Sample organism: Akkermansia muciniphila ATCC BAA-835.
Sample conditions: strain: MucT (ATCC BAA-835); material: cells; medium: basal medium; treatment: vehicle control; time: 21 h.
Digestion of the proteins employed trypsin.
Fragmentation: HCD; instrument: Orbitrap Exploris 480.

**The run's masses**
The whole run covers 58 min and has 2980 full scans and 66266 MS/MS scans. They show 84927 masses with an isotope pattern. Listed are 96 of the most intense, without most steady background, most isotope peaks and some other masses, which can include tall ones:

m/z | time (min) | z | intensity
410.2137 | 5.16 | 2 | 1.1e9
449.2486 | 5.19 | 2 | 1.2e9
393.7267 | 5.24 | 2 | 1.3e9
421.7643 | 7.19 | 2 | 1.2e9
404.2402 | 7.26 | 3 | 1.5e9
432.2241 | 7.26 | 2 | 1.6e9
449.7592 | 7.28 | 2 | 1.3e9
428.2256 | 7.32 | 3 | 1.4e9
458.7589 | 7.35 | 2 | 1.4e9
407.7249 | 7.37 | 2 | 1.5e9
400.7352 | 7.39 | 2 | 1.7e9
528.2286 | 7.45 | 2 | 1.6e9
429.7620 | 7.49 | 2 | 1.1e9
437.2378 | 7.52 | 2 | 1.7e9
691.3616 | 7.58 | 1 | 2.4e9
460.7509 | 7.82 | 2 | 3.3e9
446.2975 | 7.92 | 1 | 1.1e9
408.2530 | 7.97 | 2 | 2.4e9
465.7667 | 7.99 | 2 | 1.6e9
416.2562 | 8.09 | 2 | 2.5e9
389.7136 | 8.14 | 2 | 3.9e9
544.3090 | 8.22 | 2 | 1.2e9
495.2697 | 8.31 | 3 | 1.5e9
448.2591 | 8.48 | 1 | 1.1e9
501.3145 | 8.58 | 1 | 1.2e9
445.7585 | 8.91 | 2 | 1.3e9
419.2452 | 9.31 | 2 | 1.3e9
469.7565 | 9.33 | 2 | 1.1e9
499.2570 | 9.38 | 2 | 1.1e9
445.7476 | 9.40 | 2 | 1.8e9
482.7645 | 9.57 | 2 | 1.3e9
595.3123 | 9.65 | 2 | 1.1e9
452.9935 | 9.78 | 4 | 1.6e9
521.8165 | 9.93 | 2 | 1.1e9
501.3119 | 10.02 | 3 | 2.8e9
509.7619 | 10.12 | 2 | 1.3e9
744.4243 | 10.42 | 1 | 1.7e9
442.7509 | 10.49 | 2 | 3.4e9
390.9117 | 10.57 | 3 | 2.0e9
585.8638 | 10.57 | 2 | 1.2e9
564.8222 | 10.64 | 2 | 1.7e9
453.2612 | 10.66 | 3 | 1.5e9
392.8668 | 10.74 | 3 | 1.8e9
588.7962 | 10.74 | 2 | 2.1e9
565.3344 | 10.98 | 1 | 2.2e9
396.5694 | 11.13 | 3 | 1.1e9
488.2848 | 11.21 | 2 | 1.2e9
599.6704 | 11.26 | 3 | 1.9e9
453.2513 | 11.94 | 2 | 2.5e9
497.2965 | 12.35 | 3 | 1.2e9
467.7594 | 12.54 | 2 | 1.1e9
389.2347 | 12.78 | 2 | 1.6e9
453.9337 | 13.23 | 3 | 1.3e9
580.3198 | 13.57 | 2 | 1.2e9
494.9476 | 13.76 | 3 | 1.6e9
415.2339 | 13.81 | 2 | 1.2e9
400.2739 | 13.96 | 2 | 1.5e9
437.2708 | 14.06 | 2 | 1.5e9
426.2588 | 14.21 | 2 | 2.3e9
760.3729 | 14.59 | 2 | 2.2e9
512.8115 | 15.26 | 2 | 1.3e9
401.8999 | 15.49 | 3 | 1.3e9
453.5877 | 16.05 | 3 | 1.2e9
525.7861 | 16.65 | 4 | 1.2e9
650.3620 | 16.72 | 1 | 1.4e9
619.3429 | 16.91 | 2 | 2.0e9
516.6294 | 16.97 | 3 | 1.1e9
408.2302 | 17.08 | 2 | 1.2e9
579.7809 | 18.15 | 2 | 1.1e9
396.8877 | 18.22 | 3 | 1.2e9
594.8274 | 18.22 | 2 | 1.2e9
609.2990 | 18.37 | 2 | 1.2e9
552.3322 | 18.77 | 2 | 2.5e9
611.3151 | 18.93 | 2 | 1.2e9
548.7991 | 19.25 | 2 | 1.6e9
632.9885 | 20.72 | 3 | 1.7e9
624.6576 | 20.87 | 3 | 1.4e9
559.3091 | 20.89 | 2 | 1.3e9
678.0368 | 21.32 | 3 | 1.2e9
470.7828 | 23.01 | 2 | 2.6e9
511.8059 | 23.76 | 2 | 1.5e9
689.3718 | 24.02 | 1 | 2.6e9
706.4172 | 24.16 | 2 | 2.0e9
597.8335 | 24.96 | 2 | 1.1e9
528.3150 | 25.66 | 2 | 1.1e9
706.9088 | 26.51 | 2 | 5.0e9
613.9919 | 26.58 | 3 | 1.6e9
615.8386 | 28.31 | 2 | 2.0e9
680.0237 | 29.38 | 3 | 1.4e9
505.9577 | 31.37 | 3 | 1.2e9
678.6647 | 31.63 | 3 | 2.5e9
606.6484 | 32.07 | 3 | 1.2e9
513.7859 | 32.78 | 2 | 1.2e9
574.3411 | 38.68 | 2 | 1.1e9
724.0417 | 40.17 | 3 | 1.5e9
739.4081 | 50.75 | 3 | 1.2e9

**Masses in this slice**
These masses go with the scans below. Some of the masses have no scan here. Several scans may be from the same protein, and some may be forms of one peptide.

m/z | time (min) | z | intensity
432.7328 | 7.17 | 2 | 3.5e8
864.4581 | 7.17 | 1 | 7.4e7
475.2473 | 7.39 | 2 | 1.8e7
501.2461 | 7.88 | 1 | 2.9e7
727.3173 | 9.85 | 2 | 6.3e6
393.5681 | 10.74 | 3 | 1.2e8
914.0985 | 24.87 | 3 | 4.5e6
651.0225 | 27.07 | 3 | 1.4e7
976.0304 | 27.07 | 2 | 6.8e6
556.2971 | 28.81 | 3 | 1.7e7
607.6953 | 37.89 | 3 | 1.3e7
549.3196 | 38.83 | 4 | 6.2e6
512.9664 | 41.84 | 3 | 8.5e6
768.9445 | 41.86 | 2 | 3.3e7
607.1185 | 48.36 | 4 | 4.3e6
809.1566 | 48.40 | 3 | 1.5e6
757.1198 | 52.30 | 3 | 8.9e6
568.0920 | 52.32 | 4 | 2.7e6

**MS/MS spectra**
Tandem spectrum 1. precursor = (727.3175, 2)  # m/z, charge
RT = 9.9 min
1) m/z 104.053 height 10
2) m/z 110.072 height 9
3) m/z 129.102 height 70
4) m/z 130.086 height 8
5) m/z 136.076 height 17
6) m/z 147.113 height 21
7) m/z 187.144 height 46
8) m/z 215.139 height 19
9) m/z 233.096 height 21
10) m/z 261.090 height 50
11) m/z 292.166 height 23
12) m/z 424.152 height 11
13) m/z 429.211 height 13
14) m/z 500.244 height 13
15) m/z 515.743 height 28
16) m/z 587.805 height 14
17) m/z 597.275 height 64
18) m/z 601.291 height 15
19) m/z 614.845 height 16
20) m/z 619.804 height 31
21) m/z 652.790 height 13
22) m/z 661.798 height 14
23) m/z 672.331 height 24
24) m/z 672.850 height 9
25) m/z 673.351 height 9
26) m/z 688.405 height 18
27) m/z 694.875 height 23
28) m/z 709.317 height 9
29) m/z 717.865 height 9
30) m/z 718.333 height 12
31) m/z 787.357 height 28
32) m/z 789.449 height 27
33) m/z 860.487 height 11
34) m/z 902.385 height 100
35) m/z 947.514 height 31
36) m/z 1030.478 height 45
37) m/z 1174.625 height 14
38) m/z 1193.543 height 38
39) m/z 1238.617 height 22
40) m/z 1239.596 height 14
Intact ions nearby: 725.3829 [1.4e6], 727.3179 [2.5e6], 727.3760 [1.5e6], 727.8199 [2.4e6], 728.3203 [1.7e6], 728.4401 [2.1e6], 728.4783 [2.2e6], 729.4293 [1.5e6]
Proposed peptides:
1) MEYKDDATAGN(-nh3)GAK (prob. 70%)
Explained peaks: 104.053 = imm M; 129.102 = y1-H2O; 130.086 = y1-NH3; 136.076 = imm Y; 147.113 = y1; 233.096 = a2; 261.090 = b2; 292.166 = internal-YK; 424.152 = b3; 429.211 = y5; 500.244 = y6; 515.743 = y11^2+; 597.275 = y12^2+; 601.291 = y7; 652.790 = y13-H2O^2+; 661.798 = y13^2+; 672.331 = y8; 787.357 = y9; 902.385 = y10; 1030.478 = y11; 1193.543 = y12

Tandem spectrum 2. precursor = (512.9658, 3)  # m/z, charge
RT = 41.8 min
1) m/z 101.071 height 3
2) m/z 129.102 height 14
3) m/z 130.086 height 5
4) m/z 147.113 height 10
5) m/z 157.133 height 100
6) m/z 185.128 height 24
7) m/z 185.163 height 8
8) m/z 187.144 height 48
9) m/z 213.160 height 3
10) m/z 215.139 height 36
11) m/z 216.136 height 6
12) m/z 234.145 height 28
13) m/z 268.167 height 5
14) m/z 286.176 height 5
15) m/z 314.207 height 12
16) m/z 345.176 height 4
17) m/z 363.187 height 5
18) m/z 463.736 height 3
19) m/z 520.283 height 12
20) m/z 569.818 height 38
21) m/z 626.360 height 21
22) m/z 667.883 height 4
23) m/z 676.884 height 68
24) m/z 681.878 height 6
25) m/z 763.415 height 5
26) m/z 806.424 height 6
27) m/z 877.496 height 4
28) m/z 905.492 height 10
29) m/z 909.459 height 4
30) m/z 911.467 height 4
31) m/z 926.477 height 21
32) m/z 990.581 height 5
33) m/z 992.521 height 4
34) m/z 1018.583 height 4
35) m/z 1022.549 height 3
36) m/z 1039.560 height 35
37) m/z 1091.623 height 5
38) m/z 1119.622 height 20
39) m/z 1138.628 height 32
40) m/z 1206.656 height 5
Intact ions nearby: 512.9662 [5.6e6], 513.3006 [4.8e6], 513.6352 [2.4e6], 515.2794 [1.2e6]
Proposed peptides:
1) AITLVIYRMLESK (prob. 99%)
Explained peaks: 129.102 = y1-H2O; 130.086 = y1-NH3; 147.113 = y1; 157.133 = a2; 185.128 = b2; 185.163 = internal-LV-CO; 187.144 = internal-IT-CO; 213.160 = internal-LV; 215.139 = internal-IT; 216.136 = y2-H2O; 234.145 = y2; 268.167 = b3-H2O; 286.176 = b3; 314.207 = internal-TLV; 345.176 = y3-H2O; 363.187 = y3; 520.283 = y8^2+; 569.818 = y9^2+; 626.360 = y10^2+; 667.883 = y11-H2O^2+; 676.884 = y11^2+; 763.415 = y6; 926.477 = y7; 1039.560 = y8; 1138.628 = y9

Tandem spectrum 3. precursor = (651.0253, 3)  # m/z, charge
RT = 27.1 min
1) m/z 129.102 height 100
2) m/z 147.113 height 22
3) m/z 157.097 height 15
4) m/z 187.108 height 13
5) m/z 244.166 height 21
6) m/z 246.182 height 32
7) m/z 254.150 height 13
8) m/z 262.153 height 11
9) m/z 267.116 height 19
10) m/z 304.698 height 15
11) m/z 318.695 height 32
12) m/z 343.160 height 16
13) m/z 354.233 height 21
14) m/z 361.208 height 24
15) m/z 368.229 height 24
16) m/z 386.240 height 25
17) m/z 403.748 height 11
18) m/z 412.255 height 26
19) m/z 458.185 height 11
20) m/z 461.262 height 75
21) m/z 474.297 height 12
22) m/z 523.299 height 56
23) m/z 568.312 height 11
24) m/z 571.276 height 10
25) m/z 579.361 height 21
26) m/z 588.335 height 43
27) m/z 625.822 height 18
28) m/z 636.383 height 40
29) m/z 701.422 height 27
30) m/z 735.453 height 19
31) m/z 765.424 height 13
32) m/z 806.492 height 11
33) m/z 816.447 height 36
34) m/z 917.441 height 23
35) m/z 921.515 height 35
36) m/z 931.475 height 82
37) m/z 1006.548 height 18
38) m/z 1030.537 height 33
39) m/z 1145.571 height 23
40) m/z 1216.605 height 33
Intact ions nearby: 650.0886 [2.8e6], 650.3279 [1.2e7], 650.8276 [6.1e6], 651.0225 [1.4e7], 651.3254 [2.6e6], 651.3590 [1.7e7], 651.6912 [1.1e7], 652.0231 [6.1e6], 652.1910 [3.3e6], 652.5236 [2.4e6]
Proposed peptides:
1) GVKTHLVADVDDINIDVK (prob. 99%)
Explained peaks: 129.102 = a2; 147.113 = y1; 157.097 = b2; 246.182 = y2; 262.153 = b5^2+; 318.695 = b6^2+; 343.160 = internal-DIN; 361.208 = y3; 368.229 = b7^2+; 386.240 = b4; 403.748 = b8^2+; 458.185 = internal-DDIN; 461.262 = b9^2+; 474.297 = y4; 523.299 = b5; 568.312 = b11^2+; 588.335 = y5; 625.822 = b12^2+; 636.383 = b6; 701.422 = y6; 735.453 = b7; 806.492 = b8; 816.447 = y7; 921.515 = b9; 931.475 = y8; 1030.537 = y9; 1145.571 = y10; 1216.605 = y11

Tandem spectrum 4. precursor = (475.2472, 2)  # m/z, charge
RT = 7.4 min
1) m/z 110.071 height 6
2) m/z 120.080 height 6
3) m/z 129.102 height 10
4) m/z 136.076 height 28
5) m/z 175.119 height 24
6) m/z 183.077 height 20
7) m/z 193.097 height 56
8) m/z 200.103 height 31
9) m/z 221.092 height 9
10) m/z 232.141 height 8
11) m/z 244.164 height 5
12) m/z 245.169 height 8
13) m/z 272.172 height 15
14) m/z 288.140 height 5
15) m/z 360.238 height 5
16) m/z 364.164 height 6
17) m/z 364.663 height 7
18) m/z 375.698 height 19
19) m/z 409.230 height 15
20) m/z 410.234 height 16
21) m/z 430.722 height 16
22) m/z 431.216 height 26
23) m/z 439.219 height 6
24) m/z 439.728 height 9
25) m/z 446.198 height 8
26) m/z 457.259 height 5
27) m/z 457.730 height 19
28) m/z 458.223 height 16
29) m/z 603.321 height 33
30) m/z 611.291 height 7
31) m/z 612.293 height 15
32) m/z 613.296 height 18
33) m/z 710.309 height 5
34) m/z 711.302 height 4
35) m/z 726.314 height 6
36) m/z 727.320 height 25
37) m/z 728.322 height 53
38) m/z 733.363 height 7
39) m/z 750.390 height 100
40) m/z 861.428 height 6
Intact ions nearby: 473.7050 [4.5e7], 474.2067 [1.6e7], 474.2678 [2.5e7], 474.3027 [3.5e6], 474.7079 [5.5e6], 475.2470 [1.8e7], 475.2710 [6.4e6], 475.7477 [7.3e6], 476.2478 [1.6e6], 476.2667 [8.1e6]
Proposed peptides:
1) AQFENKGR (prob. 99%)
Explained peaks: 120.080 = imm F; 175.119 = y1; 183.077 = b2-NH3; 200.103 = b2; 232.141 = y2; 360.238 = y3; 375.698 = y6^2+; 430.722 = y7-H2O^2+; 431.216 = y7-NH3^2+; 439.728 = y7^2+; 603.321 = y5; 733.363 = y6-NH3; 750.390 = y6; 861.428 = y7-NH3

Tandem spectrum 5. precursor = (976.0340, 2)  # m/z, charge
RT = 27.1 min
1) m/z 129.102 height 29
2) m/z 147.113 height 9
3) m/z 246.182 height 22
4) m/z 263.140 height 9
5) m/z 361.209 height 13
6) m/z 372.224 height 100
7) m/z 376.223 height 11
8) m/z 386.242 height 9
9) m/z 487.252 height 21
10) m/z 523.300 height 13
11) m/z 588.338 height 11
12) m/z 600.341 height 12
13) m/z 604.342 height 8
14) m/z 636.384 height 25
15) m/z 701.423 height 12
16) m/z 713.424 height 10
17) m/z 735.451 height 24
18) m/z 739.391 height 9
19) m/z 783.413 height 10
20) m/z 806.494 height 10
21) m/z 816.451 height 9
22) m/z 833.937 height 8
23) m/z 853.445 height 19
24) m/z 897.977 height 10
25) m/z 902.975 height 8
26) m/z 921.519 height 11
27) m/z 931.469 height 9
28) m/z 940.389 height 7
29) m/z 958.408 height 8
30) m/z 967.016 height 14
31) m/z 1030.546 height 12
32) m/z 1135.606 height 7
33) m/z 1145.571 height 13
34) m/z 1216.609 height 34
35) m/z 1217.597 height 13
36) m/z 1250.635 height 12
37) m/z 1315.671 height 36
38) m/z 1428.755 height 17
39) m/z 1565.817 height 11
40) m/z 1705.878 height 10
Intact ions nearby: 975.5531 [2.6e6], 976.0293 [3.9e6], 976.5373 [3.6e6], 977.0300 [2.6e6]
The same neutral mass as scan 3, in a different charge state and at about the same time. The peaks in common include scan 3's y3, y5, y6, y7, y8, y9, y10 and y11.
Proposed peptides:
1) GVKTHLVADVDDINIDVK (prob. 99%)
Explained peaks: 129.102 = a2; 147.113 = y1; 246.182 = y2; 361.209 = y3; 386.242 = b4; 523.300 = b5; 588.338 = y5; 636.384 = b6; 701.423 = y6; 735.451 = b7; 739.391 = b14^2+; 783.413 = y14^2+; 806.494 = b8; 816.451 = y7; 833.937 = y15^2+; 853.445 = b16^2+; 897.977 = y16^2+; 902.975 = b17^2+; 921.519 = b9; 931.469 = y8; 967.016 = parent-H2O^2+; 1030.546 = y9; 1135.606 = b11; 1145.571 = y10; 1216.609 = y11; 1250.635 = b12; 1315.671 = y12; 1428.755 = y13; 1565.817 = y14; 1705.878 = b16

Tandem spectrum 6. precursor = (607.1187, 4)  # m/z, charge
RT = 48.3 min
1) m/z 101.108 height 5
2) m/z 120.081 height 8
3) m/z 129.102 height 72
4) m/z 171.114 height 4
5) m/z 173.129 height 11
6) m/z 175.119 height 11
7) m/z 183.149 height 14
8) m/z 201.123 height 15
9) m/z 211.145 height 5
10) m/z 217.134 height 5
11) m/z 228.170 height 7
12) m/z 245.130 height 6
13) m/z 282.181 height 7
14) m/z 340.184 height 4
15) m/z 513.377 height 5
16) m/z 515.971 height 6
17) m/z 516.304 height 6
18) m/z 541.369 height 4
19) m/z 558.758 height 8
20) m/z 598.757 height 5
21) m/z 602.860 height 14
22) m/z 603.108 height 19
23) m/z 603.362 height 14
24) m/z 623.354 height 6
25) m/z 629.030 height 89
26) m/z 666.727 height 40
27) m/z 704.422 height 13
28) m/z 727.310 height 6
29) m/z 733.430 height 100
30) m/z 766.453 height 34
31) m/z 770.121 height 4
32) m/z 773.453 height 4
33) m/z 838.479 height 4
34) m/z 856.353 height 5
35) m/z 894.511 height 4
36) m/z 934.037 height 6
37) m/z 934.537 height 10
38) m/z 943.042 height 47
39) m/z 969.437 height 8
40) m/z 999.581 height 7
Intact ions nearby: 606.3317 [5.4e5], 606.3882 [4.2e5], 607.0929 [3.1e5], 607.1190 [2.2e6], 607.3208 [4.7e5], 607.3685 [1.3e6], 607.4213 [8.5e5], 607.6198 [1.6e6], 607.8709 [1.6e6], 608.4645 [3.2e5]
Proposed peptides:
1) KVSILPLEVIVRNIAAGSFSRR (prob. 90%)
Explained peaks: 101.108 = a1; 120.081 = imm F; 173.129 = internal-SI-CO; 175.119 = y1; 201.123 = internal-SI; 211.145 = b2-NH3; 228.170 = b2; 340.184 = internal-PLE; 513.377 = a5; 515.971 = y14^3+; 516.304 = y14^3+ isotope; 541.369 = b5; 602.860 = parent-NH3^4+; 603.108 = parent-NH3^4+ isotope; 603.362 = parent-NH3^4+ 2nd isotope; 629.030 = y17^3+; 666.727 = y18^3+; 704.422 = y19^3+; 733.430 = y20^3+; 766.453 = y21^3+; 773.453 = y14^2+; 894.511 = y16^2+; 934.037 = y17-H2O^2+; 934.537 = y17-NH3^2+; 943.042 = y17^2+; 999.581 = y18^2+

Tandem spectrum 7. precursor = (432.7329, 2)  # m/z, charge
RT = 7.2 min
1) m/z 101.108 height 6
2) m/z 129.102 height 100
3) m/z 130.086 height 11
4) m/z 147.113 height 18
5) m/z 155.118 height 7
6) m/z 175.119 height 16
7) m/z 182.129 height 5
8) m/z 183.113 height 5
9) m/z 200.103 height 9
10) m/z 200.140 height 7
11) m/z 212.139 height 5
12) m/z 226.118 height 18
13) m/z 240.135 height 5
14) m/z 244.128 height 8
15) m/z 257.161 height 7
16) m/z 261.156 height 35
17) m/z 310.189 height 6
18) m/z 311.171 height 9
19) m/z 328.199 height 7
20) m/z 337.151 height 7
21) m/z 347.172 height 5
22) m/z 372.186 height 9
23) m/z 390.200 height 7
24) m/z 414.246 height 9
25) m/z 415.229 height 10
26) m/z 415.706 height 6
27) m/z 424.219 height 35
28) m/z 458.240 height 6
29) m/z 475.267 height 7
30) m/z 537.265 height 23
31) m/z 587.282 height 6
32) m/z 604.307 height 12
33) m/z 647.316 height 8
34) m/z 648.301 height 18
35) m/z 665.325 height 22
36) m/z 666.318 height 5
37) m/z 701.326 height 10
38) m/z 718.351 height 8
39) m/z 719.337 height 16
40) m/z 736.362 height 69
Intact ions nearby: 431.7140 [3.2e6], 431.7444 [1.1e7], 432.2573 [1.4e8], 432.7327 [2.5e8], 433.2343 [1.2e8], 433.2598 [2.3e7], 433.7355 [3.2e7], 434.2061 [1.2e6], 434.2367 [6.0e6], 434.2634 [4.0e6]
Proposed peptides:
1) KAQFENK (prob. 99%)
Explained peaks: 101.108 = a1; 129.102 = y1-H2O; 130.086 = y1-NH3; 147.113 = y1; 182.129 = b2-H2O; 183.113 = b2-NH3; 200.103 = internal-AQ; 200.140 = b2; 244.128 = y2-NH3; 261.156 = y2; 310.189 = b3-H2O; 311.171 = b3-NH3; 328.199 = b3; 347.172 = internal-AQF; 372.186 = y3-H2O; 390.200 = y3; 424.219 = parent-NH3^2+; 458.240 = b4-NH3; 475.267 = b4; 537.265 = y4; 587.282 = b5-NH3; 604.307 = b5; 647.316 = y5-H2O; 648.301 = y5-NH3; 665.325 = y5; 701.326 = b6-NH3; 718.351 = b6; 719.337 = y6-NH3; 736.362 = y6

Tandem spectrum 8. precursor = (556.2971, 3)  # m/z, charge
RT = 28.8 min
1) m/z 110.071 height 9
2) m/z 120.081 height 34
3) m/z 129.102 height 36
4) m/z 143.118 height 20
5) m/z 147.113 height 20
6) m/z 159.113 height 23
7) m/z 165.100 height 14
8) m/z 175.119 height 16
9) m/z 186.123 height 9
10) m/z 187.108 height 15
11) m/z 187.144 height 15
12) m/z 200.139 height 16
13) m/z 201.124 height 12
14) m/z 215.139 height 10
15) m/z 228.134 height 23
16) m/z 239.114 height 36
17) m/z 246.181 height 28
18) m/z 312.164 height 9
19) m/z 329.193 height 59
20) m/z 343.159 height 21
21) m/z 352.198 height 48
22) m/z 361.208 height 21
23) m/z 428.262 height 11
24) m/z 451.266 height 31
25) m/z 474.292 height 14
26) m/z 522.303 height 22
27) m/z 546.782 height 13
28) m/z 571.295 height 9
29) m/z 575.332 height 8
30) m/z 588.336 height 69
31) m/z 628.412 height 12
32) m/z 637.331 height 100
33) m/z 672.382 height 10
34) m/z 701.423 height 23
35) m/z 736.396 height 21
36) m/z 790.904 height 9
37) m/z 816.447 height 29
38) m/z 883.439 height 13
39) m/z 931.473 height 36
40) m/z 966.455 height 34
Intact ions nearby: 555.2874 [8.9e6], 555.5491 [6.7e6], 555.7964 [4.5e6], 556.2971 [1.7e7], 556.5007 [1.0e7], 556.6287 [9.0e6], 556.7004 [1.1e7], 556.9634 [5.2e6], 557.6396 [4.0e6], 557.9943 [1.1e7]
Relative to scan 5, this peptide measures about 284.18 Da lighter. Recurring here: that scan's y1, y2, y3, y5, y6, y7 and y8. Moved by the same mass: that scan's b5 to 239.114 (b2 here), b6 to 352.198 (b3 here), b7 to 451.266 (b4 here), b8 to 522.303 (b5 here), b9 to 637.331 (b6 here).
Proposed peptides:
1) THLVADVDDINIDVK (prob. 99%)
Explained peaks: 110.071 = imm H; 129.102 = y1-H2O; 147.113 = y1; 200.139 = internal-IN-CO; 228.134 = internal-IN; 239.114 = b2; 246.181 = y2; 343.159 = internal-DIN; 352.198 = b3; 361.208 = y3; 451.266 = b4; 474.292 = y4; 522.303 = b5; 588.336 = y5; 637.331 = b6; 701.423 = y6; 736.396 = b7; 816.447 = y7; 931.473 = y8; 966.455 = b9
Looks chimeric with: SVTGKPIKFSGEGEKLDQFGPFVPGR (5+), giving 175.119 = y1; 187.108 = b2; 329.193 = y3; 428.262 = y4; 575.332 = y5; 672.382 = y6

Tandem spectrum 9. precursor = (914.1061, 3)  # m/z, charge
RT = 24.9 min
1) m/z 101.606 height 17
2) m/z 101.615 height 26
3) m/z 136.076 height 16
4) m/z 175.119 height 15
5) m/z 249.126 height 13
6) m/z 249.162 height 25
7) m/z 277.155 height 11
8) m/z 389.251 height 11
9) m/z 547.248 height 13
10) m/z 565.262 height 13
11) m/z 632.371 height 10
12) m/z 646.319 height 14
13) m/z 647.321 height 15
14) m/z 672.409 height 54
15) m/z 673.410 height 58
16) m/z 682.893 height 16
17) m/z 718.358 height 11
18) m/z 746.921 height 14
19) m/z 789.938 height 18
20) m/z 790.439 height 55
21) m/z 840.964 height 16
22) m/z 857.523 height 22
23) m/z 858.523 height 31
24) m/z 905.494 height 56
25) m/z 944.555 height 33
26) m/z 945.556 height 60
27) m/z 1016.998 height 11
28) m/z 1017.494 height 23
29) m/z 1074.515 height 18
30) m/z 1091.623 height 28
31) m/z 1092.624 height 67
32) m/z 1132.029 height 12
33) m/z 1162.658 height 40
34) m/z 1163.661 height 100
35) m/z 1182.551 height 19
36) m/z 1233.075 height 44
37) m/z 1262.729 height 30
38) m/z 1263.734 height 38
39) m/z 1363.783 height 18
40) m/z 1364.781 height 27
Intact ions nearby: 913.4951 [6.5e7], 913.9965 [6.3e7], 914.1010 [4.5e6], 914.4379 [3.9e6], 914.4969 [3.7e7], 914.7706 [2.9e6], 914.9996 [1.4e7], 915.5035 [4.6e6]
Proposed peptides:
1) LYTTDNPN(-nh3)VLRMEYKDDATAGNGAK (prob. 15%)
2) LYTTDNPNVLRMEYKDDATAGN(-nh3)GAK (prob. 10%)
The fragments leave the site open.
Explained peaks (top candidate): 136.076 = imm Y; 249.162 = a2; 277.155 = b2; 1016.998 = y19^2+; 1017.494 = y19^2+ isotope

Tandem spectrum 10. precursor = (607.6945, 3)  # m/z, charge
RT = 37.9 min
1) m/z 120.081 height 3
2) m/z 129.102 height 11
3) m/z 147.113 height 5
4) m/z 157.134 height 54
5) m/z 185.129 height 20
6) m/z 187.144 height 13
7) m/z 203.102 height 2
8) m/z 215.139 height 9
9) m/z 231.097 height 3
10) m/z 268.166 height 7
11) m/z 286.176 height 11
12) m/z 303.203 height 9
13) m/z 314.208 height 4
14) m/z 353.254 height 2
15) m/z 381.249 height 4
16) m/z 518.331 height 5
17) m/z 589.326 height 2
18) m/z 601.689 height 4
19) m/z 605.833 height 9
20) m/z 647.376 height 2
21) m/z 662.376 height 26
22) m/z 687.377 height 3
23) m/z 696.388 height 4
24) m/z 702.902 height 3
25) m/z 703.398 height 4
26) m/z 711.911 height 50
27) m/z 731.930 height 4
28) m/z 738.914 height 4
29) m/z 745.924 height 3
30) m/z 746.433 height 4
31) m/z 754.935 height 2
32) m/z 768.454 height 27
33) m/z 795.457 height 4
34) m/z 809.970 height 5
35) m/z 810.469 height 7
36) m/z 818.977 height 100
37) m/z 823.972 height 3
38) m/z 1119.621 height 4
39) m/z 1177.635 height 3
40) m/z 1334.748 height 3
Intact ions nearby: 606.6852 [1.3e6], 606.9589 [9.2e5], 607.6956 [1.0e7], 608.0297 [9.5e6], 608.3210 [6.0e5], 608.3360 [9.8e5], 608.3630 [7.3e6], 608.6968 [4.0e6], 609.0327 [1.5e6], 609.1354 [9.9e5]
Against scan 2, this peptide measures about 284.19 Da heavier. Shared peaks include scan 2's b2, b3 and y1. Moved by the same mass, divided by the ion's charge: that scan's y2 to 518.331 (y5 here), y3 to 647.376 (y6 here), y8^2+ to 662.376 (y11^2+ here), y9^2+ to 711.911 (y12^2+ here), y10^2+ to 768.454 (y13^2+ here).
Proposed peptides:
1) AITLVIYRMLESKGVK (prob. 99%)
Explained peaks: 129.102 = y1-H2O; 147.113 = y1; 157.134 = a2; 185.129 = b2; 187.144 = internal-IT-CO; 215.139 = internal-IT; 268.166 = b3-H2O; 286.176 = b3; 303.203 = y3; 314.208 = internal-TLV; 381.249 = b4-H2O; 518.331 = y5; 601.689 = parent-H2O^3+; 605.833 = y10^2+; 647.376 = y6; 662.376 = y11^2+; 687.377 = b12-NH3^2+; 702.902 = y12-H2O^2+; 703.398 = y12-NH3^2+; 711.911 = y12^2+; 768.454 = y13^2+; 809.970 = y14-H2O^2+; 810.469 = y14-NH3^2+; 818.977 = y14^2+

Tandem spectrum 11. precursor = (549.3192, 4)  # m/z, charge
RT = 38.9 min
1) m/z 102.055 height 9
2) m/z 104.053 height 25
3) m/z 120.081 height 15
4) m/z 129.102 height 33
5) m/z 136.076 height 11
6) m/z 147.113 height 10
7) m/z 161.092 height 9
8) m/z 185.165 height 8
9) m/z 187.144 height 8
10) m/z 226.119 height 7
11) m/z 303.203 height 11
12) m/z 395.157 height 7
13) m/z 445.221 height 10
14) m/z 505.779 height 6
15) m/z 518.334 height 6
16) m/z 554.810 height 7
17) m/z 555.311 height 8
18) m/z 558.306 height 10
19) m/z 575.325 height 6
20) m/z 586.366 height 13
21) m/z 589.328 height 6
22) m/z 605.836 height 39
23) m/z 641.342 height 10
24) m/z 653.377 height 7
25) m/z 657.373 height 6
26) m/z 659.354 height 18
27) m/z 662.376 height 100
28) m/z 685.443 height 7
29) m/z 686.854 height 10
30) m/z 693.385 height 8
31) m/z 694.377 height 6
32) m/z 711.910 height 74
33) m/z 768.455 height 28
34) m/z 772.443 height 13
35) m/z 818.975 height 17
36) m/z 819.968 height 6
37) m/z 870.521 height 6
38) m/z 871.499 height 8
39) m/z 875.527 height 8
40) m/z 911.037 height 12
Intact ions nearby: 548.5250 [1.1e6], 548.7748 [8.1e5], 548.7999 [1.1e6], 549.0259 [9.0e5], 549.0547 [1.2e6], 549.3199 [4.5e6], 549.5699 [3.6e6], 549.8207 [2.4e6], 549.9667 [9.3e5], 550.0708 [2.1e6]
Compared with scan 10, this peptide measures about 373.19 Da heavier. Recurring here: that scan's y1, y3, y5, y10^2+, y11^2+, y12^2+, y13^2+ and y14^2+. Shifted by that mass: scan 10's b2 to 558.306 (b5 here), b3 to 659.354 (b6 here).
Proposed peptides:
1) MNKAITLVIYRMLESKGVK (prob. 99%)
Explained peaks: 102.055 = imm E; 104.053 = imm M; 129.102 = y1-H2O; 136.076 = imm Y; 147.113 = y1; 303.203 = y3; 445.221 = b4; 518.334 = y5; 558.306 = b5; 605.836 = y10^2+; 641.342 = b6-H2O; 653.377 = y11-H2O^2+; 659.354 = b6; 662.376 = y11^2+; 711.910 = y12^2+; 768.455 = y13^2+; 772.443 = b7; 818.975 = y14^2+; 871.499 = b8; 911.037 = y16^2+

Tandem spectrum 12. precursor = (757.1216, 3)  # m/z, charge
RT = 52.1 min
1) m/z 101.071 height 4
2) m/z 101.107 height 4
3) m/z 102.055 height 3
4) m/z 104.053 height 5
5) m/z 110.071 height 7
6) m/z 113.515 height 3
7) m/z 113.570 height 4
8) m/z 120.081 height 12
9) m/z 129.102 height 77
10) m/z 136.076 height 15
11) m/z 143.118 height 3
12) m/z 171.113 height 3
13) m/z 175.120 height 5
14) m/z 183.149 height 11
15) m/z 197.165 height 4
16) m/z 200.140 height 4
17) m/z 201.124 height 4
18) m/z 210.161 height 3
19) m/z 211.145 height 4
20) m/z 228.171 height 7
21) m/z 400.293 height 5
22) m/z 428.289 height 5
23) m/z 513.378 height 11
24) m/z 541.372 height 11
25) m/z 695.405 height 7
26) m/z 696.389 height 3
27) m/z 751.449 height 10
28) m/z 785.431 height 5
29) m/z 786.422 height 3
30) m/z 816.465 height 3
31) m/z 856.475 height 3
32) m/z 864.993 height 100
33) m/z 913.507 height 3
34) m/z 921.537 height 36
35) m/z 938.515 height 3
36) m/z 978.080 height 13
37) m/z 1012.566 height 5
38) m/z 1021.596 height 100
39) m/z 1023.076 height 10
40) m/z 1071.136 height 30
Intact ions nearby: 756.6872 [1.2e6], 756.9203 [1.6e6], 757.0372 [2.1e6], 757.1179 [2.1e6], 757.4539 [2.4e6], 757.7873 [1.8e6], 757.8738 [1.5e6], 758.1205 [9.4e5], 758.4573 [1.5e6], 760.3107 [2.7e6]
Relative to scan 6, this peptide measures about 156.10 Da lighter. Recurring here: that scan's b2, b5 and y1. Moved by the same mass, divided by the ion's charge: scan 6's y14^2+ to 695.405 (y13^2+ here), y16^2+ to 816.465 (y15^2+ here), y17^2+ to 864.993 (y16^2+ here), y18^2+ to 921.537 (y17^2+ here).
Proposed peptides:
1) KVSILPLEVIVRNIAAGSFSR (prob. 90%)
Explained peaks: 101.107 = a1; 102.055 = imm E; 120.081 = imm F; 175.120 = y1; 201.124 = internal-SI; 210.161 = b2-H2O; 211.145 = b2-NH3; 228.171 = b2; 400.293 = a4; 428.289 = b4; 513.378 = a5; 541.372 = b5; 695.405 = y13^2+; 751.449 = parent-NH3^3+; 816.465 = y15^2+; 856.475 = y16-NH3^2+; 864.993 = y16^2+; 921.537 = y17^2+; 978.080 = y18^2+; 1021.596 = y19^2+; 1071.136 = y20^2+

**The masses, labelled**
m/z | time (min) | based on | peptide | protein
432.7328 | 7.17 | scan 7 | KAQFENK | purC
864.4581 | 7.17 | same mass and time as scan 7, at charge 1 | KAQFENK | purC
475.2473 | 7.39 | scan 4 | AQFENKGR | purC
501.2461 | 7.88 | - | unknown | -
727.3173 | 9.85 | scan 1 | MEYKDDATAGN(-nh3)GAK (uncertain) | purC, if the peptide is right
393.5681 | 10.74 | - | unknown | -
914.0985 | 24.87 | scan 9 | LYTTDNPN(-nh3)VLRMEYKDDATAGNGAK (only a guess) | purC, if the peptide is right
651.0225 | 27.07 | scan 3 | GVKTHLVADVDDINIDVK | purC
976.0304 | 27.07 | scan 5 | GVKTHLVADVDDINIDVK | purC
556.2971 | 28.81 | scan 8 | THLVADVDDINIDVK | purC
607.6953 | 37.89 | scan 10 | AITLVIYRMLESKGVK | purC
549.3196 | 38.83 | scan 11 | MNKAITLVIYRMLESKGVK | purC
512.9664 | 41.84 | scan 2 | AITLVIYRMLESK | purC
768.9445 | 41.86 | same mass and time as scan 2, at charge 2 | AITLVIYRMLESK | purC
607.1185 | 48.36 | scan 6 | KVSILPLEVIVRNIAAGSFSRR | purC
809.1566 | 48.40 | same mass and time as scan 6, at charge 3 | KVSILPLEVIVRNIAAGSFSRR | purC
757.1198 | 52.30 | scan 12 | KVSILPLEVIVRNIAAGSFSR | purC
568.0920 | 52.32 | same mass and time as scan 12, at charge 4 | KVSILPLEVIVRNIAAGSFSR | purC

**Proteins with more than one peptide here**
- Scans 2, 3, 4, 5, 6, 7, 8, 10, 11 and 12: 9 peptides of Phosphoribosylaminoimidazole-succinocarboxamide synthase (purC, B2UP00). These scans cover residues 37-101 of its 236 residues. Scans 1 and 9 may belong here too.